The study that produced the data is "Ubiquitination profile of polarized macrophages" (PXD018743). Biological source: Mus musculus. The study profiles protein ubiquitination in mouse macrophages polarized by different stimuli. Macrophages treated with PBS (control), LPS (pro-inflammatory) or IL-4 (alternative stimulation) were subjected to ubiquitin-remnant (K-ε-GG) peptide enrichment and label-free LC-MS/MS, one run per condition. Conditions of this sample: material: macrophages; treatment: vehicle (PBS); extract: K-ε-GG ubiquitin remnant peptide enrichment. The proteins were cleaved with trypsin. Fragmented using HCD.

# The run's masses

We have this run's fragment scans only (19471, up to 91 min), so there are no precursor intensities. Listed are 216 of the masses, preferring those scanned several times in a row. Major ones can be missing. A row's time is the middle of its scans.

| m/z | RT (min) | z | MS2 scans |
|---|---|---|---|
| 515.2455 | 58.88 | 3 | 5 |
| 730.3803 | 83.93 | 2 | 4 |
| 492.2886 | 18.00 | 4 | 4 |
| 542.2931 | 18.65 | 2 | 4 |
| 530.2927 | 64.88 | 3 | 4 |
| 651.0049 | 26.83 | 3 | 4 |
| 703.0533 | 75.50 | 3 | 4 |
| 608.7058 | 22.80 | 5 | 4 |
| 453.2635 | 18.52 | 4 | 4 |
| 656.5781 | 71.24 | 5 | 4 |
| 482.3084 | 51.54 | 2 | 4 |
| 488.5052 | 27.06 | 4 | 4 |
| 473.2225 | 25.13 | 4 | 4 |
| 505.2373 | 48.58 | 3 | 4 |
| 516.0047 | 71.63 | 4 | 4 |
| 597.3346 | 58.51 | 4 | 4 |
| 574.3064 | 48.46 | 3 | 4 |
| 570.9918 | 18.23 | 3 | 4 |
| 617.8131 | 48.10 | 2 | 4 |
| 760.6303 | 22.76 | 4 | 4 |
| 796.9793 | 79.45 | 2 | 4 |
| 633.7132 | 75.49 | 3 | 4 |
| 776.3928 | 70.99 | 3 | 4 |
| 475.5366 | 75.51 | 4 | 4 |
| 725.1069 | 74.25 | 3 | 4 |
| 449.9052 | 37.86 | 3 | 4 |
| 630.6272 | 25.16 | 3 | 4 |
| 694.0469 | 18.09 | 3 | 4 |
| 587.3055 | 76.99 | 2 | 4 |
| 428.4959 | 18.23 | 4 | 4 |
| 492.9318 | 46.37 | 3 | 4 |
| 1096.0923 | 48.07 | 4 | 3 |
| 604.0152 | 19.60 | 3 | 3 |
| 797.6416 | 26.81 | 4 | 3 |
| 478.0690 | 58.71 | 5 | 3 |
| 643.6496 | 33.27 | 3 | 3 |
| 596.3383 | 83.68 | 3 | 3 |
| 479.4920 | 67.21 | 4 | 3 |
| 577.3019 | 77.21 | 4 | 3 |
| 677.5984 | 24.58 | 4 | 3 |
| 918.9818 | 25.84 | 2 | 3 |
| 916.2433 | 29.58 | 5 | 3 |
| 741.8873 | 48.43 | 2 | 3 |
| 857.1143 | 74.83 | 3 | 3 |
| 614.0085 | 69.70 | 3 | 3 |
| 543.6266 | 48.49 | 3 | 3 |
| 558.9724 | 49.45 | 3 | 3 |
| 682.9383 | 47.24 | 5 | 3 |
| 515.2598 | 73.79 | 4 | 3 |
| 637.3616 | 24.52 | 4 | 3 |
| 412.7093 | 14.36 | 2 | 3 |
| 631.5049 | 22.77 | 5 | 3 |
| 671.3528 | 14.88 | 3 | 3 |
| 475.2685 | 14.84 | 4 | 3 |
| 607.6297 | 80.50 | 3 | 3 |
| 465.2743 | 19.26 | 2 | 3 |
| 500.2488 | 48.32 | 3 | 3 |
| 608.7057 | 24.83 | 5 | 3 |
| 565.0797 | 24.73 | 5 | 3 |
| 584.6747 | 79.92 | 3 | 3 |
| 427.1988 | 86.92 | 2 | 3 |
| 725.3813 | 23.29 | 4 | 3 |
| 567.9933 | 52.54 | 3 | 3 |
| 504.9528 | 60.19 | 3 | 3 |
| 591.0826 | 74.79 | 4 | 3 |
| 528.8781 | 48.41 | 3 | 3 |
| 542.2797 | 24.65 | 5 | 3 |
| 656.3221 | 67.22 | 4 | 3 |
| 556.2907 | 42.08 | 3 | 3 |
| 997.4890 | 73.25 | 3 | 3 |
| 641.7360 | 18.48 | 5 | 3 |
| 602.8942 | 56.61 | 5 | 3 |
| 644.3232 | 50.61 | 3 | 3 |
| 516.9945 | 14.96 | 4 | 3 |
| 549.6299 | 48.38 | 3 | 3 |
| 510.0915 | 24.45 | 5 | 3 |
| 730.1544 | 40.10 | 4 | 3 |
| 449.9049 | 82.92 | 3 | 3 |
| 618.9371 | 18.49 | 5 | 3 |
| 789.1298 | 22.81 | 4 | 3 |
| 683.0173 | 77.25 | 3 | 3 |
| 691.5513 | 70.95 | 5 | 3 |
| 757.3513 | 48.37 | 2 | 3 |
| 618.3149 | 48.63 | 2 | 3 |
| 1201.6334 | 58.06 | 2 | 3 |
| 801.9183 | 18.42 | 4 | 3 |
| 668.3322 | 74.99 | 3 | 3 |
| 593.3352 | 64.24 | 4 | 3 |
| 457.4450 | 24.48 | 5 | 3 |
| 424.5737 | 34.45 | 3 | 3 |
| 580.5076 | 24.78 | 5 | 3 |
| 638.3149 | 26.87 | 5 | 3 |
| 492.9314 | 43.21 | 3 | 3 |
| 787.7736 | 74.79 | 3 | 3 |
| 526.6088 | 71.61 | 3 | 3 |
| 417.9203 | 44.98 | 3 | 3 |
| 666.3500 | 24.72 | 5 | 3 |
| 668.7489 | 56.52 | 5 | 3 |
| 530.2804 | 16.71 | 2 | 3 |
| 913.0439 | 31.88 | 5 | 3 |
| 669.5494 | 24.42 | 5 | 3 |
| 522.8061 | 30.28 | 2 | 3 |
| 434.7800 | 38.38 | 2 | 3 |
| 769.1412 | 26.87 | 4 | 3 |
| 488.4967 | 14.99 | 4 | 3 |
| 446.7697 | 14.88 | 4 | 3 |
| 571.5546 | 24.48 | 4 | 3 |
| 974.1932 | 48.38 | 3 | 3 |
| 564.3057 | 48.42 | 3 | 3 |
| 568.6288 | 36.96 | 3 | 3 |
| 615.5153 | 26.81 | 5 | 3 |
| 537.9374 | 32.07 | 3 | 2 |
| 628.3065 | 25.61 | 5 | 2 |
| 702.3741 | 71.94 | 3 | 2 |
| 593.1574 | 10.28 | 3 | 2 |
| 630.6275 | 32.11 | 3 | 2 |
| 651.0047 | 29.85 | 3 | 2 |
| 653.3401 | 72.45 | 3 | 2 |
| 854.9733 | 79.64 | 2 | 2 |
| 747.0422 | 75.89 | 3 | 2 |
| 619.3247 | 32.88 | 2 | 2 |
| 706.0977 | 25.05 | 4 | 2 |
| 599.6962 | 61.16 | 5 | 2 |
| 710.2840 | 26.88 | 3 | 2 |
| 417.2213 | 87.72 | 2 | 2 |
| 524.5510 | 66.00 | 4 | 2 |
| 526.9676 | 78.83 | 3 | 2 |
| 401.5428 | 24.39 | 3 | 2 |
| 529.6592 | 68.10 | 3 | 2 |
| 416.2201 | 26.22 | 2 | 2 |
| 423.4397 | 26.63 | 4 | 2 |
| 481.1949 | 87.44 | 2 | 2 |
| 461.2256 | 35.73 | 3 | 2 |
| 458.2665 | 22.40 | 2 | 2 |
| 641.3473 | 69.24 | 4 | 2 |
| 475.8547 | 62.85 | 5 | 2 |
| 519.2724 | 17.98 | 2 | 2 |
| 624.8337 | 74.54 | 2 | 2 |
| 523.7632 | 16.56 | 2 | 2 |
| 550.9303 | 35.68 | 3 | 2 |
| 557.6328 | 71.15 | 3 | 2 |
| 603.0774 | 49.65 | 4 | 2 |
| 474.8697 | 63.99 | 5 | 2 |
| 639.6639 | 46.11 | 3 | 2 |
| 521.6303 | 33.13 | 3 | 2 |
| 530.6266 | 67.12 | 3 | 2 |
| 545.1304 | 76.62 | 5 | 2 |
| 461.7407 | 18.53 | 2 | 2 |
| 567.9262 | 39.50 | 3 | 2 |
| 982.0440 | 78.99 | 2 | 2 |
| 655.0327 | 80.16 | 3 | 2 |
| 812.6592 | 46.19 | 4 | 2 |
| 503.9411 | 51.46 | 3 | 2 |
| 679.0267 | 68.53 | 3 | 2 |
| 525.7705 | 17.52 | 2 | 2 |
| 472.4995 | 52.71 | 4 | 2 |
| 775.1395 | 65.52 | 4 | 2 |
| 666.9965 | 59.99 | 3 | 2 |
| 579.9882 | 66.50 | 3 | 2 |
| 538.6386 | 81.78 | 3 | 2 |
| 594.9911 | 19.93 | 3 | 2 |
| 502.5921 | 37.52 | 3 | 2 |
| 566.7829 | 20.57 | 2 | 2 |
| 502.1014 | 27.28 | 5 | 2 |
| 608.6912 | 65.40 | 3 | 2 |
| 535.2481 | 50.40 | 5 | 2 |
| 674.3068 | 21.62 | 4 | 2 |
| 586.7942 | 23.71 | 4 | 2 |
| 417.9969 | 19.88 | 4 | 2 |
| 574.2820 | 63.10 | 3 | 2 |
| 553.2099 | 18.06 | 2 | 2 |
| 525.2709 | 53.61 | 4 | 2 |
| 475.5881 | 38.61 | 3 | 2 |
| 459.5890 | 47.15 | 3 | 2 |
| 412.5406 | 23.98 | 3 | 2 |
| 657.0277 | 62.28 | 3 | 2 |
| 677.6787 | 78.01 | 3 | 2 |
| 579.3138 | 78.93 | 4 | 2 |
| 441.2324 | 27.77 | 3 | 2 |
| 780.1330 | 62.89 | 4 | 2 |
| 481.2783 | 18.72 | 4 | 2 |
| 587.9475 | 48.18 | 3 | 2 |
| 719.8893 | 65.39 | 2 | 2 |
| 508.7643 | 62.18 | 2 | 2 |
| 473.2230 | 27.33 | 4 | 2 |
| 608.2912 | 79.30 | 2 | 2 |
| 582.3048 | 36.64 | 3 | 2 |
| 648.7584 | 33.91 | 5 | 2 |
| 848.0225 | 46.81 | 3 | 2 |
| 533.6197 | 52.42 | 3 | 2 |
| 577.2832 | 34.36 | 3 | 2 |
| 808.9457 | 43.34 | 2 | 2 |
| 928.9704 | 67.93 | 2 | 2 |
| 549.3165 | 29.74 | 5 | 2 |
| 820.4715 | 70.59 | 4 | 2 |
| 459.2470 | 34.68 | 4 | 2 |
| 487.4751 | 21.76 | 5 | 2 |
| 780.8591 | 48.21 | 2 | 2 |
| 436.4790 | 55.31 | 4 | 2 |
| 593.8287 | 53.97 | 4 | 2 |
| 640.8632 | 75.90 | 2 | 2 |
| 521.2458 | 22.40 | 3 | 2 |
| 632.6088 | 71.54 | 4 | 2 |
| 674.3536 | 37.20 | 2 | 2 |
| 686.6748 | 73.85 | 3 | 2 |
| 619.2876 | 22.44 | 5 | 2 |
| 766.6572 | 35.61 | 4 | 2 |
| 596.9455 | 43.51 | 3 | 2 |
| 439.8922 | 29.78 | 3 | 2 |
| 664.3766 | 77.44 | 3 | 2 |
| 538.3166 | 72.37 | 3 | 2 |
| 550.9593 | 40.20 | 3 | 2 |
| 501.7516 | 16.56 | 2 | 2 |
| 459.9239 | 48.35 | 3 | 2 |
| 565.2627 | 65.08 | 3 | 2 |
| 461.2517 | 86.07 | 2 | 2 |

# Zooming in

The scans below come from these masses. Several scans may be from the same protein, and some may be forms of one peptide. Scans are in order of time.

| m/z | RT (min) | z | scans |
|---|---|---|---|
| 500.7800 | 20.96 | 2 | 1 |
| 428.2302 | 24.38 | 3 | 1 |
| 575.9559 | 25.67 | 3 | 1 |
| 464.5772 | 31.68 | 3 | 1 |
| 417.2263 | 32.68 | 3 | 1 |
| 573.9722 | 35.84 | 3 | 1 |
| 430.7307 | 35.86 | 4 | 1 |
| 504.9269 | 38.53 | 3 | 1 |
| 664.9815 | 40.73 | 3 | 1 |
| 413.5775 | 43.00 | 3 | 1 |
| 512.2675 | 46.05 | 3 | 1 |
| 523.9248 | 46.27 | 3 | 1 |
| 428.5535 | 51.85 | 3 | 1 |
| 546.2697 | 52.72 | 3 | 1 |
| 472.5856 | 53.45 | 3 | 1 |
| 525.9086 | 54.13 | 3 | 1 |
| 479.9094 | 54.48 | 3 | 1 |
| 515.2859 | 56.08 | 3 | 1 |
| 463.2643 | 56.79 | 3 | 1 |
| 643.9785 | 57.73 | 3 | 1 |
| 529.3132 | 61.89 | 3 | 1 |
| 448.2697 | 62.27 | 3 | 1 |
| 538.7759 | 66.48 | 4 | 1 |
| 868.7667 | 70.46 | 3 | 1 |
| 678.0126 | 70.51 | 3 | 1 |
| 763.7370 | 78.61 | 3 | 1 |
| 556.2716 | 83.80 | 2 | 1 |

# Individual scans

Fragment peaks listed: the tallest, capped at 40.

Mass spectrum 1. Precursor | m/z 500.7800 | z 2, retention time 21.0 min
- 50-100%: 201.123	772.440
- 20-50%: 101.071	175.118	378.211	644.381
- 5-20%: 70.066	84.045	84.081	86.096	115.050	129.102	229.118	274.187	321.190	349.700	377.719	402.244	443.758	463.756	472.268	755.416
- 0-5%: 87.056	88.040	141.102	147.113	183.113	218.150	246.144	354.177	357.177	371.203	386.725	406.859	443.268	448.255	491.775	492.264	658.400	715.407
Labelled peaks: y1 +R = 175.118 | y2 +V = 274.187 | y3 +Q = 402.244 | y4 +K(gg) = 644.381 | y5 +Q = 772.440 | y5^2 = 386.725 | y6^2 +I = 443.268 | b2 +DI = 229.118 | b3 +Q = 357.177 | y5-17 = 755.416 | y5-17^2 = 378.211 | a1 = 88.040 | a2 = 201.123 | p-18^2 = 491.775 | p-17^2 = 492.264 | internal-QK(gg) = 371.203 | immonium Q-17 = 84.045 | immonium L/I = 86.096 | immonium Q = 101.071
Proposed peptide: DIQK(gg)QVR
Certainty: 99%
Other contenders: n/a

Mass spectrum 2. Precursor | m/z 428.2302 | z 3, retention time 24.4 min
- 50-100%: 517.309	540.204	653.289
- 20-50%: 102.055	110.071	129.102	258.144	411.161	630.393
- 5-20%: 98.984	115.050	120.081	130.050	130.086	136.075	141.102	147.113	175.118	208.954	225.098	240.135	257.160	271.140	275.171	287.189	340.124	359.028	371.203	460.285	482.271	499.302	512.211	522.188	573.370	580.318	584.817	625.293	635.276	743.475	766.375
Labelled peaks: y1 +K = 147.113 | y2 +Q = 275.171 | y3 +K(gg) = 517.309 | y4 +L = 630.393 | y5 +L = 743.475 | b2 +HS = 225.098 | b3 +D = 340.124 | b4 +A = 411.161 | b5 +E = 540.204 | b6 +L = 653.289 | b7 +L = 766.375 | y1-18 = 129.102 | y1-17 = 130.086 | y2-18 = 257.160 | y2-17 = 258.144 | y3-18 = 499.302 | b5-18 = 522.188 | b6-18 = 635.276 | a5 = 512.211 | a6 = 625.293 | internal-K(gg)Q = 371.203 | immonium E = 102.055 | immonium H = 110.071
Proposed peptide: HSDAELLK(gg)QK
Certainty: 99%
Other contenders: n/a

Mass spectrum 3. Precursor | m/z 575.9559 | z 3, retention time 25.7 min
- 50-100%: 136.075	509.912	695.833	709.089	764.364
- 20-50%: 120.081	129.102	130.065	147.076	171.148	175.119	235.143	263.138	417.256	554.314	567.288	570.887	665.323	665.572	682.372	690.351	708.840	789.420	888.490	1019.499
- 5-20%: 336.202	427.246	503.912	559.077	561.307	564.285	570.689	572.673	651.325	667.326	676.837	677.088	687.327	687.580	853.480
Labelled peaks: y1 +R = 175.119 | y2 +K(gg) = 417.256 | y3 +H = 554.314 | y4 +Q = 682.372 | y7 +SSY = 1019.499 | y9^2 +WQ = 667.326 | y10^2 +G = 695.833 | y11^2 +H = 764.364 | y11^3 = 509.912 | b3 +VVH = 336.202 | a2 = 171.148 | immonium Y = 136.075
Proposed peptide: VVHGWQSSYQHK(gg)R
Certainty: 99%
Other contenders: n/a

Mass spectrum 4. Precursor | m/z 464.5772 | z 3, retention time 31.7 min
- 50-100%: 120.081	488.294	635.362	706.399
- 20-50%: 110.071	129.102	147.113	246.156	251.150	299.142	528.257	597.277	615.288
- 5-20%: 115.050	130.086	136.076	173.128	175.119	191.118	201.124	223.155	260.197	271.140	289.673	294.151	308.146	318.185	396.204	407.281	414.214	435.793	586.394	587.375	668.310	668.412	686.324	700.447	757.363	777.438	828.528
Labelled peaks: y1 +R = 175.119 | y2 +A = 246.156 | y3 +K(gg) = 488.294 | y4 +F = 635.362 | y4^2 = 318.185 | y5 +A = 706.399 | y6 +A = 777.438 | b2 +HL = 251.150 | b3 +Y = 414.214 | b4 +N = 528.257 | b5 +S = 615.288 | b5^2 = 308.146 | b6 +A = 686.324 | b7 +A = 757.363 | b3-18 = 396.204 | b5-18 = 597.277 | b5-18^2 = 299.142 | b6-18 = 668.310 | a2 = 223.155 | immonium H = 110.071 | immonium F = 120.081 | immonium Y = 136.076
Proposed peptide: HLYNSAAFK(gg)AR
Certainty: 99%
Other contenders: n/a

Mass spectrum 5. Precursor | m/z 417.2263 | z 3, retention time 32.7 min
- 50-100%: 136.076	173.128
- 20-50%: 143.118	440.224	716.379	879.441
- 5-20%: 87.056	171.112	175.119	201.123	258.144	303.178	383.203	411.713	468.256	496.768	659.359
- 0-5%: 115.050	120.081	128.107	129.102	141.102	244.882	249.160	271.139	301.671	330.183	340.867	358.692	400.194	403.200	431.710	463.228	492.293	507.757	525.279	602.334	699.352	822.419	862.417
Labelled peaks: y1 +R = 175.119 | y2 +Q = 303.178 | y4 +K(gg)N = 659.359 | y4^2 = 330.183 | y5 +G = 716.379 | y5^2 = 358.692 | y6 +Y = 879.441 | y6^2 = 440.224 | y7^2 +L = 496.768 | y8^2 +G = 525.279 | b2 +SL = 201.123 | b3 +G = 258.144 | y3-17 = 400.194 | y5-17 = 699.352 | y6-17 = 862.417 | y6-17^2 = 431.710 | a2 = 173.128 | internal-LG-28 = 143.118 | internal-LG = 171.112 | internal-YGK(gg) = 463.228 | immonium N = 87.056 | immonium Y = 136.076
Proposed peptide: SLGLYGK(gg)NQR
Certainty: 99%
Other contenders: n/a

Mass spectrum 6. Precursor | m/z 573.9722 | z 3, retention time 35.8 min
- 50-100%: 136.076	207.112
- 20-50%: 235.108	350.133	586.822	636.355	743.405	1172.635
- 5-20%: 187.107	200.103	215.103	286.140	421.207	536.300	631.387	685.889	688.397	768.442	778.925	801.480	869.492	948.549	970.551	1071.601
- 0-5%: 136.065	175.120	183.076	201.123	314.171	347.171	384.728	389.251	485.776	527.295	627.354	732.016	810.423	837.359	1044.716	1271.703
Labelled peaks: y1 +R = 175.120 | y3 +TL = 389.251 | y4 +K(gg) = 631.387 | y5 +H = 768.442 | y5^2 = 384.728 | y6 +T = 869.492 | y7 +T = 970.551 | y7^2 = 485.776 | y8 +T = 1071.601 | y8^2 = 536.300 | y9 +T = 1172.635 | y9^2 = 586.822 | y10 +V = 1271.703 | y10^2 = 636.355 | y11^2 +V = 685.889 | y12^2 +D = 743.405 | y13^2 +A = 778.925 | b2 +YA = 235.108 | b3 +D = 350.133 | y8-18^2 = 527.295 | y10-18^2 = 627.354 | a2 = 207.112 | internal-DV-28 = 187.107 | internal-VT = 201.123 | internal-DV = 215.103 | internal-ADV = 286.140 | internal-DVV = 314.171 | immonium Y = 136.076
Proposed peptide: YADVVTTTTHK(gg)TLR
Certainty: 99%
Other contenders: n/a

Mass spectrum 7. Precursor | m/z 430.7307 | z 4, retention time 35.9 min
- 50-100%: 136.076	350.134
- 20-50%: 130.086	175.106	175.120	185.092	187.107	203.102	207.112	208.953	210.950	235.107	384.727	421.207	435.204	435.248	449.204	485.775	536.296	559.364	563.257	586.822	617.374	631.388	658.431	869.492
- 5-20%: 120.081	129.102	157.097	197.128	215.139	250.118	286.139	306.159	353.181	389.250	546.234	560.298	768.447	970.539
Same neutral mass as scan 6, at another charge and at about the same time. Shared peaks include scan 6's y4, y5, y5^2, y6, y7, y7^2, y8^2 and y9^2.
Labelled peaks: y1 +R = 175.120 | y3 +TL = 389.250 | y4 +K(gg) = 631.388 | y5 +H = 768.447 | y5^2 = 384.727 | y6 +T = 869.492 | y6^2 = 435.248 | y7 +T = 970.539 | y7^2 = 485.775 | y8^2 +T = 536.296 | y9^2 +T = 586.822 | b2 +YA = 235.107 | b3 +D = 350.134 | b4 +V = 449.204 | a2 = 207.112 | a4 = 421.207 | internal-TT-28 = 175.106 | internal-TT-18 = 185.092 | internal-TL-18 = 197.128 | internal-TT = 203.102 | internal-TL = 215.139 | internal-ADV = 286.139 | immonium Y = 136.076
Proposed peptide: YADVVTTTTHK(gg)TLR
Certainty: 99%
Other contenders: n/a

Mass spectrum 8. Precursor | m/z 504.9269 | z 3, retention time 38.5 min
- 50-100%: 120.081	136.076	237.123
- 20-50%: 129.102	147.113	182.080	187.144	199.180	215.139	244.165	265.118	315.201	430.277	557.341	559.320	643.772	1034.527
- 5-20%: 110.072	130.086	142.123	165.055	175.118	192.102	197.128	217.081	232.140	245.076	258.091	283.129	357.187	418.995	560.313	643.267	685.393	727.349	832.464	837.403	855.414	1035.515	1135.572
Labelled peaks: y1 +K = 147.113 | y2 +P = 244.165 | y3 +A = 315.201 | y4 +K(gg) = 557.341 | y5 +Q = 685.393 | y6 +F = 832.464 | y8 +SD = 1034.527 | y9 +T = 1135.572 | b2 +IT = 215.139 | y1-18 = 129.102 | y1-17 = 130.086 | b2-18 = 197.128 | a2 = 187.144 | internal-TY-28 = 237.123 | internal-TY = 265.118 | immonium F = 120.081 | immonium Y = 136.076
Proposed peptide: ITYTSDFQK(gg)APK
Certainty: 99%
Other contenders: n/a

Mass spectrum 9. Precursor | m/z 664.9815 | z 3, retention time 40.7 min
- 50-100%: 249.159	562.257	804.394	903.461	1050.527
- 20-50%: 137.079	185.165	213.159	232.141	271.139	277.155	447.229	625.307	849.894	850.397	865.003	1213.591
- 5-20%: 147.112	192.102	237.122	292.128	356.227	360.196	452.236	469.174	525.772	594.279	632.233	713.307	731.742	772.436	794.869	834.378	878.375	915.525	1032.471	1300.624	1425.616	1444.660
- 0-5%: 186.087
Labelled peaks: y2 +GR = 232.141 | y3 +Q = 360.196 | y4 +S = 447.229 | y5 +D = 562.257 | y6 +K(gg) = 804.394 | y7 +V = 903.461 | y7^2 = 452.236 | y8 +F = 1050.527 | y8^2 = 525.772 | y9 +Y = 1213.591 | y10 +S = 1300.624 | y14^2 = 794.869 | b2 +IY = 277.155 | y15-18^2 = 849.894 | a2 = 249.159 | internal-QG = 186.087 | internal-YQ = 292.128 | y15-18^2+i = 850.397
Proposed peptide: IYQGSSGSYFVK(gg)DSQGR
Certainty: 90%
Other contenders: n/a

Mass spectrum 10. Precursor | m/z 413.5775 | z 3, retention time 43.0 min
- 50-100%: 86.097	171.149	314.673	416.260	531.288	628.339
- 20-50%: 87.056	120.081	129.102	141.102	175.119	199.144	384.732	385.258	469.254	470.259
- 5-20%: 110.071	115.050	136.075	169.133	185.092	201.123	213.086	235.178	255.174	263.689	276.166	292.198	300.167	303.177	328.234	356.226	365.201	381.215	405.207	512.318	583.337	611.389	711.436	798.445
Labelled peaks: y1 +R = 175.119 | y2 +Q = 303.177 | y3 +L = 416.260 | y4 +D = 531.288 | y5 +P = 628.339 | y5^2 = 314.673 | y7 +GL = 798.445 | b2 +VV = 199.144 | b5 +K(gg)GL = 611.389 | a2 = 171.149 | internal-PD-28 = 185.092 | internal-PD = 213.086 | internal-K(gg)G = 300.167 | internal-VK(gg)GL = 512.318 | immonium L/I = 86.097
Proposed peptide: VVK(gg)GLPDLQR
Certainty: 99%
Other contenders: n/a

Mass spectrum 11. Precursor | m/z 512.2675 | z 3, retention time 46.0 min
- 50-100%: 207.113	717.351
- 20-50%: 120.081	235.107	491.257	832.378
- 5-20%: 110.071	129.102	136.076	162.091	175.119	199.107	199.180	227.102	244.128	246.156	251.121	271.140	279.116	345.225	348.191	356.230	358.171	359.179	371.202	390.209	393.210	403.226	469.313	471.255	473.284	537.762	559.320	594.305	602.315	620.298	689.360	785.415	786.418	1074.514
Labelled peaks: y1 +R = 175.119 | y3 +SQ = 390.209 | y4 +T = 491.257 | y5 +E = 620.298 | y6 +P = 717.351 | y6^2 = 359.179 | y7 +D = 832.378 | y8 +K(gg) = 1074.514 | y8^2 = 537.762 | y9^2 +L = 594.305 | b2 +SF = 235.107 | b3 +L = 348.191 | a2 = 207.113 | internal-PE-28 = 199.107 | internal-PE = 227.102 | internal-LK(gg) = 356.230 | internal-K(gg)D = 358.171 | internal-LLK(gg) = 469.313 | internal-LK(gg)D = 471.255 | immonium F = 120.081
Proposed peptide: SFLLK(gg)DPETSQR
Certainty: 99%
Other contenders: n/a

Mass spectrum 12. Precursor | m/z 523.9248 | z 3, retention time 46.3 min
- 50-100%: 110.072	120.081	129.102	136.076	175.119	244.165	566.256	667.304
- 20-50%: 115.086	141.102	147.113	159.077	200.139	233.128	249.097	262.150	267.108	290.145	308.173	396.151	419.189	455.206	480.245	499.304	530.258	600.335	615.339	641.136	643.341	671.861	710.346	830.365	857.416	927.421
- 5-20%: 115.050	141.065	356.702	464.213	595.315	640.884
Labelled peaks: y1 +R = 175.119 | y2 +D = 290.145 | y3 +E = 419.189 | y4 +F = 566.256 | y5 +T = 667.304 | y6 +Y = 830.365 | y7 +P = 927.421 | y7^2 = 464.213 | b2 +TG = 159.077 | b4 +K(gg)E = 530.258 | b5 +I = 643.341 | y7-18^2 = 455.206 | b2-18 = 141.065 | immonium F = 120.081 | immonium Y = 136.076
Proposed peptide: TGK(gg)EIPYTFEDR
Certainty: 99%
Other contenders: n/a

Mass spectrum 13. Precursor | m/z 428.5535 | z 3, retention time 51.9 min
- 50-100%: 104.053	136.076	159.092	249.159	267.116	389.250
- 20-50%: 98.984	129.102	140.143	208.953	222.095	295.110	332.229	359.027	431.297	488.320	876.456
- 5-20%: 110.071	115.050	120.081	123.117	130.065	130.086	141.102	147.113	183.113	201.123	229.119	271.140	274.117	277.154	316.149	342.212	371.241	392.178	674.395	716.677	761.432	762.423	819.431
Labelled peaks: y1 +K = 147.113 | y2 +K(gg) = 389.250 | y3 +V = 488.320 | y4 +W = 674.395 | y5 +S = 761.432 | y6 +D = 876.456 | b2 +MY = 295.110 | y1-18 = 129.102 | y1-17 = 130.086 | y2-18 = 371.241 | a2 = 267.116 | internal-ID-28 = 201.123 | internal-ID = 229.119 | internal-YI-28 = 249.159 | internal-SW = 274.117 | internal-YI = 277.154 | internal-IDS = 316.149 | internal-VK(gg) = 342.212 | internal-YID = 392.178 | immonium M = 104.053 | immonium Y = 136.076 | immonium W = 159.092
Proposed peptide: MYIDSWVK(gg)K
Certainty: 99%
Other contenders: n/a

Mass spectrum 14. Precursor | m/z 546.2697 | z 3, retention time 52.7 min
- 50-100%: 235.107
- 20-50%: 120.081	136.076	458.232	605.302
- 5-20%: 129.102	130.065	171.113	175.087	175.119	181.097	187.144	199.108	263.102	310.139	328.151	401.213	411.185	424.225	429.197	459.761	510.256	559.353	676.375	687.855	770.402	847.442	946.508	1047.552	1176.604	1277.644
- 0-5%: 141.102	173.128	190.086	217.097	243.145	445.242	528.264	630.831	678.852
Labelled peaks: y1 +R = 175.119 | y3 +PE = 401.213 | y4 +G = 458.232 | y5 +F = 605.302 | y6 +K(gg) = 847.442 | y6^2 = 424.225 | y7 +V = 946.508 | y8 +T = 1047.552 | y9 +E = 1176.604 | y10 +T = 1277.644 | y11^2 +P = 687.855 | b2 +DF = 263.102 | y11-18^2 = 678.852 | a2 = 235.107 | internal-PT-28 = 171.113 | internal-PT-18 = 181.097 | internal-PT = 199.108 | internal-PTE-18 = 310.139 | internal-PTE = 328.151 | internal-PTET = 429.197 | internal-PTETV = 528.264 | internal-PTETVK(gg) = 770.402 | immonium F = 120.081
Proposed peptide: DFPTETVK(gg)FGPER
Certainty: 99%
Other contenders: n/a

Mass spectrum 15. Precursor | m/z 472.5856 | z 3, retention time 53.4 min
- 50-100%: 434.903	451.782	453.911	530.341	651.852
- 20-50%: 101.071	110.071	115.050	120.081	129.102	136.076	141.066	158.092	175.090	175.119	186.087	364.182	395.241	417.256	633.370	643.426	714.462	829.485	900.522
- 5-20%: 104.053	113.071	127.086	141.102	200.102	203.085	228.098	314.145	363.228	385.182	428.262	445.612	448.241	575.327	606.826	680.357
Labelled peaks: y1 +R = 175.119 | y2 +K(gg) = 417.256 | y3 +L = 530.341 | y4 +L = 643.426 | y5 +A = 714.462 | y6 +D = 829.485 | y7 +A = 900.522 | b2 +NA = 186.087 | b3 +Q = 314.145 | b4 +A = 385.182 | y10-18^2 = 606.826 | a2 = 158.092 | immonium Q = 101.071 | immonium M = 104.053
Proposed peptide: NAQAMADALLK(gg)R
Certainty: 99%
Other contenders: n/a

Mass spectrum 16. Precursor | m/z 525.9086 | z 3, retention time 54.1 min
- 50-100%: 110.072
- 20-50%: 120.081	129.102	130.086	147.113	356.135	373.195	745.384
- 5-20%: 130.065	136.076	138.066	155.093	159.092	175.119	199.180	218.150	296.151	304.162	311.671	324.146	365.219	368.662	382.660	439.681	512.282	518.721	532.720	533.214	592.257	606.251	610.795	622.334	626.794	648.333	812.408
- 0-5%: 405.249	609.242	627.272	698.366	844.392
Labelled peaks: y1 +K = 147.113 | y2 +A = 218.150 | y3 +F = 365.219 | y4 +F = 512.282 | y5 +W = 698.366 | y6 +N = 812.408 | y10^2 = 610.795 | b2 +HW(diox) = 356.135 | b6^2 = 382.660 | b7^2 +N = 439.681 | b8^2 +W = 532.720 | b9^2 +F = 606.251 | y1-18 = 129.102 | y1-17 = 130.086 | b5-18 = 609.242 | immonium H = 110.072 | immonium F = 120.081 | immonium W = 159.092
Proposed peptide: HW(diox)PSSHNWFFAK
Certainty: 85%
Other contenders: n/a

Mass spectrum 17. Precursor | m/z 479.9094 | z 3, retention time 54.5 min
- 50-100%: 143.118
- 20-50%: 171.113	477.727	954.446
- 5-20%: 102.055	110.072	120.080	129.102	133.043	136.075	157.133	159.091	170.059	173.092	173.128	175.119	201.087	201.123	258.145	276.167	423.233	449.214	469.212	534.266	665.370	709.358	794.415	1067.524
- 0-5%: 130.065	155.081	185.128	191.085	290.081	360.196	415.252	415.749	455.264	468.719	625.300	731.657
Labelled peaks: y1 +R = 175.119 | y2 +T = 276.167 | y3 +F = 423.233 | y4 +K(gg) = 665.370 | y5 +E = 794.415 | y6 +C(cam) = 954.446 | y6^2 = 477.727 | y7 +I = 1067.524 | y7^2 = 534.266 | b2 +GL = 171.113 | y6-18^2 = 468.719 | y6-17^2 = 469.212 | y9-18^2 = 625.300 | a2 = 143.118 | internal-AI-28 = 157.133 | internal-EA-28 = 173.092 | internal-AI = 185.128 | internal-EA = 201.087 | internal-C(cam)E = 290.081 | immonium E = 102.055 | immonium F = 120.080 | immonium C(cam) = 133.043
Proposed peptide: GLEAIC(cam)EK(gg)FTR
Certainty: 99%
Other contenders: n/a

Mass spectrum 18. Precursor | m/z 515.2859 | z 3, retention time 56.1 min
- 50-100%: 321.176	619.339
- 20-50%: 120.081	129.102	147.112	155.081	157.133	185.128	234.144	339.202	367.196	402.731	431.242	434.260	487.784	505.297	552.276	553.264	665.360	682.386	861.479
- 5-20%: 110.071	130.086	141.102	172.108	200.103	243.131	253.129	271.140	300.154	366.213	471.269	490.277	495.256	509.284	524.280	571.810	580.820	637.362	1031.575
Labelled peaks: y1 +K = 147.112 | y2 +S = 234.144 | y3 +S = 321.176 | y4 +L = 434.260 | y5 +A = 505.297 | y6 +N = 619.339 | y7 +K(gg) = 861.479 | y7^2 = 431.242 | y8^2 +L = 487.784 | y9 +G = 1031.575 | y10^2 +E = 580.820 | y11^2 +L = 637.362 | b2 +QA = 200.103 | b3 +A = 271.140 | y1-18 = 129.102 | y1-17 = 130.086 | y10-18^2 = 571.810 | b3-18 = 253.129 | b4-18 = 366.213 | b4-17 = 367.196 | b5-18 = 495.256 | b6-18 = 552.276 | b6-17 = 553.264 | b7-18 = 665.360 | a2 = 172.108 | p-18^3 = 509.284 | internal-AL-28 = 157.133 | internal-AL = 185.128 | internal-LE = 243.131 | internal-LEG = 300.154
Proposed peptide: QAALEGLK(gg)NALSSK
Certainty: 99%
Other contenders: n/a

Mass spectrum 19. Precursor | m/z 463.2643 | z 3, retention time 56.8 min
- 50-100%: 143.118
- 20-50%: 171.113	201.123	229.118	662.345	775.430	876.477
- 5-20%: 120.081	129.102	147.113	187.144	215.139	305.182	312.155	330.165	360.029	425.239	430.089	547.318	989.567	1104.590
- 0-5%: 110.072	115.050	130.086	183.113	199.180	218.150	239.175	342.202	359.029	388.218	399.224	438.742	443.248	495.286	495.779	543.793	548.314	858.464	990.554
Labelled peaks: y1 +K = 147.113 | y2 +A = 218.150 | y3 +S = 305.182 | y4 +K(gg) = 547.318 | y5 +D = 662.345 | y6 +L = 775.430 | y6^2 = 388.218 | y7 +T = 876.477 | y7^2 = 438.742 | y8 +L = 989.567 | y8^2 = 495.286 | y9 +D = 1104.590 | b2 +GL = 171.113 | b4 +ID = 399.224 | y1-18 = 129.102 | y1-17 = 130.086 | y2-17 = 201.123 | y7-18 = 858.464 | y9-18^2 = 543.793 | a2 = 143.118 | internal-LT-28 = 187.144 | internal-LT = 215.139 | internal-ID = 229.118 | internal-DLT-18 = 312.155 | internal-DLT = 330.165 | internal-LID = 342.202 | internal-IDLT = 443.248
Proposed peptide: GLIDLTLDK(gg)SAK
Certainty: 99%
Other contenders: n/a

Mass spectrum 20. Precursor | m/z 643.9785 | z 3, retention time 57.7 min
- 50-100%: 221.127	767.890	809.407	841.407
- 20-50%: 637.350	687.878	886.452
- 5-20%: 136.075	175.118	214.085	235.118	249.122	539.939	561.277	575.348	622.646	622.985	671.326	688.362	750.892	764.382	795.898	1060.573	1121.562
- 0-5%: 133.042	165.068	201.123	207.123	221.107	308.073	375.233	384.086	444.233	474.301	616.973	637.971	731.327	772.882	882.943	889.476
Labelled peaks: y1 +R = 175.118 | y3 +SL = 375.233 | y4 +V = 474.301 | y5 +T = 575.348 | y9 = 1060.573 | y11^2 +GR = 637.350 | y12^2 +T = 687.878 | y13^2 +C(cam) = 767.890 | y14^2 +M(ox) = 841.407 | y14^3 = 561.277 | b2 +TF = 249.122 | y7-17 = 889.476 | y14-64^2 = 809.407 | a2 = 221.127 | p-64^3 = 622.646 | p-18^3 = 637.971 | internal-TV = 201.123 | internal-M(ox)C(cam) = 308.073 | immonium C(cam) = 133.042 | p-64^3+i = 622.985
Proposed peptide: TFM(ox)C(cam)TGRPGW(diox)LTVSLR
Certainty: 85%
Other contenders: n/a

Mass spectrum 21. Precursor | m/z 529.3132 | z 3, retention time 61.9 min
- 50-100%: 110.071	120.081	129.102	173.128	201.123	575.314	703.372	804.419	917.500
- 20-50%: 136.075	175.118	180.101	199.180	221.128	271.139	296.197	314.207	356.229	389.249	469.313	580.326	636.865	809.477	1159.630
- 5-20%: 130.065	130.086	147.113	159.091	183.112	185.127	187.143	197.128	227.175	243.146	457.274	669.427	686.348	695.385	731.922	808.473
Labelled peaks: y1 +R = 175.118 | y3 +TL = 389.249 | y5 +GE = 575.314 | y6 +Q = 703.372 | y7 +T = 804.419 | y8 +L = 917.500 | y9 +K(gg) = 1159.630 | y9^2 = 580.326 | y10^2 +L = 636.865 | b2 +IS = 201.123 | b3 +L = 314.207 | b5 +LK(gg) = 669.427 | y6-17 = 686.348 | b2-18 = 183.112 | b3-18 = 296.197 | a2 = 173.128 | internal-LL-28 = 199.180 | internal-LL = 227.175 | internal-LK(gg) = 356.229 | internal-K(gg)LT = 457.274 | internal-LLK(gg) = 469.313
Proposed peptide: ISLLK(gg)LTQGETLR
Certainty: 99%
Other contenders: n/a

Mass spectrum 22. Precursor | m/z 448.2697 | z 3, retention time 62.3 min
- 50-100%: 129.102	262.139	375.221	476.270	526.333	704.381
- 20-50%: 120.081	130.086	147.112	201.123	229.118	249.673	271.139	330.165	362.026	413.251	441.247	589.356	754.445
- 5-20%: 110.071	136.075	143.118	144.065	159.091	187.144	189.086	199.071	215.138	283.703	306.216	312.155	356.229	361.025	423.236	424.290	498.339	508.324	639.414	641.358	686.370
Labelled peaks: y1 +K = 147.112 | y2 +D = 262.139 | y3 +L = 375.221 | y4 +T = 476.270 | y5 +L = 589.356 | y6 +D = 704.381 | b2 +LK(gg) = 356.229 | b3 +G = 413.251 | b4 +L = 526.333 | b5 +I = 639.414 | b6 +D = 754.445 | y1-18 = 129.102 | y1-17 = 130.086 | y6-18 = 686.370 | b4-18 = 508.324 | a4 = 498.339 | internal-LT-28 = 187.144 | internal-ID-28 = 201.123 | internal-LT = 215.138 | internal-ID = 229.118 | internal-DLT-18 = 312.155 | internal-DLT = 330.165
Proposed peptide: LK(gg)GLIDLTLDK
Certainty: 99%
Other contenders: n/a

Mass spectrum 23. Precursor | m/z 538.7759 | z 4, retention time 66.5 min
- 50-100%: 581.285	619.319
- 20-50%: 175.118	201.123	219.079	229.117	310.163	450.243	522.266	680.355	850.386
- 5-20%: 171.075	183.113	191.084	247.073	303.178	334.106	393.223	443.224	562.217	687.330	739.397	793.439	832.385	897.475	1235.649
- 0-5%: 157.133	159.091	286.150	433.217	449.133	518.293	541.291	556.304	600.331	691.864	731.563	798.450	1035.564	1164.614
Labelled peaks: y1 +R = 175.118 | y2 +Q = 303.178 | y3 +F = 450.243 | y4 +M = 581.285 | y5 +V = 680.355 | y6 +L = 793.439 | y7 +K(gg) = 1035.564 | y7^2 = 518.293 | y8 +E = 1164.614 | y9 +A = 1235.649 | y2-17 = 286.150 | y3-17 = 433.217 | internal-DMS = 334.106 | internal-AEK(gg) = 443.224 | internal-DMSD = 449.133 | internal-AEK(gg)L = 556.304
Proposed peptide: NLDMSDLKAEK(gg)LVMFQR
Certainty: 99%
Other contenders: n/a

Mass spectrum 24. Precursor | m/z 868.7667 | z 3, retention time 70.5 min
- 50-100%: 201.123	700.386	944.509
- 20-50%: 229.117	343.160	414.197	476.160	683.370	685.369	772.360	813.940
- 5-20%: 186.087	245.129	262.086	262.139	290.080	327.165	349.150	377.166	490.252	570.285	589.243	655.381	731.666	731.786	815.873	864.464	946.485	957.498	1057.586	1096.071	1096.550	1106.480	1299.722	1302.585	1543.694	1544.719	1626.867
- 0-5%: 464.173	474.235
Labelled peaks: y2 +DK = 262.139 | y3 +D = 377.166 | y4 +I = 490.252 | y6 +PI = 700.386 | y8 +PF = 944.509 | y9 +L = 1057.586 | y10 +K(gg) = 1299.722 | y13 +PTE = 1626.867 | y13^2 = 813.940 | y14^2 +T = 864.464 | y16^2 +GE = 957.498 | b2 +DI = 229.117 | b3 +N = 343.160 | b4 +A = 414.197 | a2 = 201.123 | internal-NA = 186.087 | internal-PF = 245.129 | internal-NAY = 349.150 | internal-PTEK(gg) = 570.285 | internal-PTEK(gg)L = 683.370
Proposed peptide: DINAYNGETPTEK(gg)LPFPIIDDK
Certainty: 99%
Other contenders: n/a

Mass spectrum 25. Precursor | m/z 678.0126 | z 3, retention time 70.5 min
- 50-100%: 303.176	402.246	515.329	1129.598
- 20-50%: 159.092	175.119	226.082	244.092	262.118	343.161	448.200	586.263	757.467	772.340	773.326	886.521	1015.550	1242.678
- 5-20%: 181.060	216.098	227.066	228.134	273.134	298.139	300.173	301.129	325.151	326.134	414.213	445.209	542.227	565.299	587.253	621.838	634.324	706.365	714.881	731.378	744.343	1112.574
Labelled peaks: y1 +R = 175.119 | y2 +Q = 303.176 | y3 +V = 402.246 | y4 +I = 515.329 | y5 +K(gg) = 757.467 | y7 +EE = 1015.550 | y8 +N = 1129.598 | y8^2 = 565.299 | y9 +L = 1242.678 | y9^2 = 621.838 | y10^2 +W = 714.881 | b2 +QD = 244.092 | b3 +V = 343.161 | y8-17 = 1112.574 | y10-17^2 = 706.365 | b2-18 = 226.082 | b2-17 = 227.066 | b3-18 = 325.151 | b3-17 = 326.134 | b5-18 = 586.263 | b6-18 = 772.340 | b6-17 = 773.326 | a2 = 216.098 | internal-LN = 228.134 | internal-FN = 262.118 | internal-NW-28 = 273.134 | internal-WL = 300.173 | internal-NW = 301.129 | internal-NWL = 414.213 | internal-FNW = 448.200 | immonium W = 159.092
Proposed peptide: QDVFNWLNEEK(gg)IVQR
Certainty: 99%
Other contenders: n/a

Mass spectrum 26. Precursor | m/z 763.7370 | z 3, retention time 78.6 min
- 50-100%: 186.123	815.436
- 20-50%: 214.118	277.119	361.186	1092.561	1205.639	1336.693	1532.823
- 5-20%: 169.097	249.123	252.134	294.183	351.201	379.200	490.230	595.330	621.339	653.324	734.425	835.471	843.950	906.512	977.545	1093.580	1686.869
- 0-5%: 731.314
Labelled peaks: y3 +TMK = 379.200 | y4 +K(gg) = 621.339 | y5 +L = 734.425 | y6 +T = 835.471 | y7 +A = 906.512 | y8 +A = 977.545 | y9 +D = 1092.561 | y10 +L = 1205.639 | y11 +M = 1336.693 | y13 +PV = 1532.823 | y14^2 +P = 815.436 | y15 +G = 1686.869 | y15^2 = 843.950 | b2 +NV = 214.118 | b3 +F = 361.186 | b4 +E = 490.230 | a2 = 186.123 | internal-FE-28 = 249.123 | internal-GPP = 252.134 | internal-FE = 277.119 | internal-PPV = 294.183 | internal-GPPV = 351.201
Proposed peptide: NVFELGPPVMLDAATLK(gg)TMK
Certainty: 99%
Other contenders: n/a

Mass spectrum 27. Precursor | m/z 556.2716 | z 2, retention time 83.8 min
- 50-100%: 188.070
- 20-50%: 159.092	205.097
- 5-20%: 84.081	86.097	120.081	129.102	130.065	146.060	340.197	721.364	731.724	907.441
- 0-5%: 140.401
Labelled peaks: y1 +W = 205.097 | b2 +K(gg)P = 340.197 | b5 +FFS = 721.364 | b6 +W = 907.441 | immonium F = 120.081 | immonium W = 159.092
Proposed peptide: K(gg)PFFSWW
Certainty: 98%
Other contenders: n/a

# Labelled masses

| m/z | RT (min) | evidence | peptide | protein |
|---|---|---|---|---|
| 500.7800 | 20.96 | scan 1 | DIQK(gg)QVR | Dhcr24 |
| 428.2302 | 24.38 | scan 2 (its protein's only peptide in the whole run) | HSDAELLK(gg)QK | Prim2 (rests on one peptide) |
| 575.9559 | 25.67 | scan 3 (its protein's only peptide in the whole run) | VVHGWQSSYQHK(gg)R | Smim29 (rests on one peptide) |
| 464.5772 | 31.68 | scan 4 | HLYNSAAFK(gg)AR | Ifrd1 |
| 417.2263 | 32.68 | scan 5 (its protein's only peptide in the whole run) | SLGLYGK(gg)NQR | Gstp2 (or a close relative) (rests on one peptide) |
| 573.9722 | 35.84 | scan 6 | YADVVTTTTHK(gg)TLR | Shmt2 |
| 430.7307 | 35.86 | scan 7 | YADVVTTTTHK(gg)TLR | Shmt2 |
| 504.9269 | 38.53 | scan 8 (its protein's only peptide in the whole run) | ITYTSDFQK(gg)APK | G2e3 (rests on one peptide) |
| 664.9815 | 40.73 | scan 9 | IYQGSSGSYFVK(gg)DSQGR | Pi4k2a |
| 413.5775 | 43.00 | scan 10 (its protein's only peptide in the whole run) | VVK(gg)GLPDLQR | Aacs (rests on one peptide) |
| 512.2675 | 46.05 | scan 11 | SFLLK(gg)DPETSQR | Shmt2 |
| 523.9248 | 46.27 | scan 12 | TGK(gg)EIPYTFEDR | Shmt2 |
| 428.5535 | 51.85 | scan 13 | MYIDSWVK(gg)K | Ifrd1 |
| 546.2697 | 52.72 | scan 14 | DFPTETVK(gg)FGPER | Ifrd1 |
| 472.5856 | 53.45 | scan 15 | NAQAMADALLK(gg)R | Shmt2 |
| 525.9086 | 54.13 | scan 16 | HW(diox)PSSHNWFFAK | Creg1 |
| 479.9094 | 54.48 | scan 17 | GLEAIC(cam)EK(gg)FTR | Dhcr24 |
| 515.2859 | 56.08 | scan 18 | QAALEGLK(gg)NALSSK | Ifrd1 |
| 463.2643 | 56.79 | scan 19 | GLIDLTLDK(gg)SAK | Ifrd1 |
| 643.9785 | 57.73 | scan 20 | TFM(ox)C(cam)TGRPGW(diox)LTVSLR | Dhcr24 |
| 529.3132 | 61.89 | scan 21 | ISLLK(gg)LTQGETLR | Dhcr24 |
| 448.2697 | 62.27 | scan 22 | LK(gg)GLIDLTLDK | Ifrd1 |
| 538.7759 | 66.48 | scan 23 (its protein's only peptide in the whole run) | NLDMSDLKAEK(gg)LVMFQR | Scd4 (rests on one peptide) |
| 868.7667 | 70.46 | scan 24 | DINAYNGETPTEK(gg)LPFPIIDDK | Prdx6 |
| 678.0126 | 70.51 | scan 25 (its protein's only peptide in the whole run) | QDVFNWLNEEK(gg)IVQR | Ppp6r1 (rests on one peptide) |
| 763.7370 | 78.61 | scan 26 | NVFELGPPVMLDAATLK(gg)TMK | Ifrd1 |
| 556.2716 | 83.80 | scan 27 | K(gg)PFFSWW | Pi4k2a |

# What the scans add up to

- Scans 1, 17, 20 and 21: 4 peptides of Delta(24)-sterol reductase (Dhcr24, Q8VCH6). These scans cover residues 73-79, 88-103, 247-257 and 363-375 of its 516 residues.
- Scans 4, 13, 14, 18, 19, 22 and 26: 7 peptides of Interferon-related developmental regulator 1 (Ifrd1, P19182). These scans cover residues 82-95, 98-111, 348-369, 395-414 and 421-431 of its 449 residues.
- Scans 6, 7, 11, 12 and 15: 4 peptides of Serine hydroxymethyltransferase, mitochondrial (Shmt2, Q9CZN7). These scans cover residues 270-283, 303-314, 357-368 and 470-481 of its 504 residues.
- Scans 9 and 27: 2 peptides of Phosphatidylinositol 4-kinase type 2-alpha (Pi4k2a, Q2TBE6). These scans cover residues 130-146 and 473-479 of its 479 residues.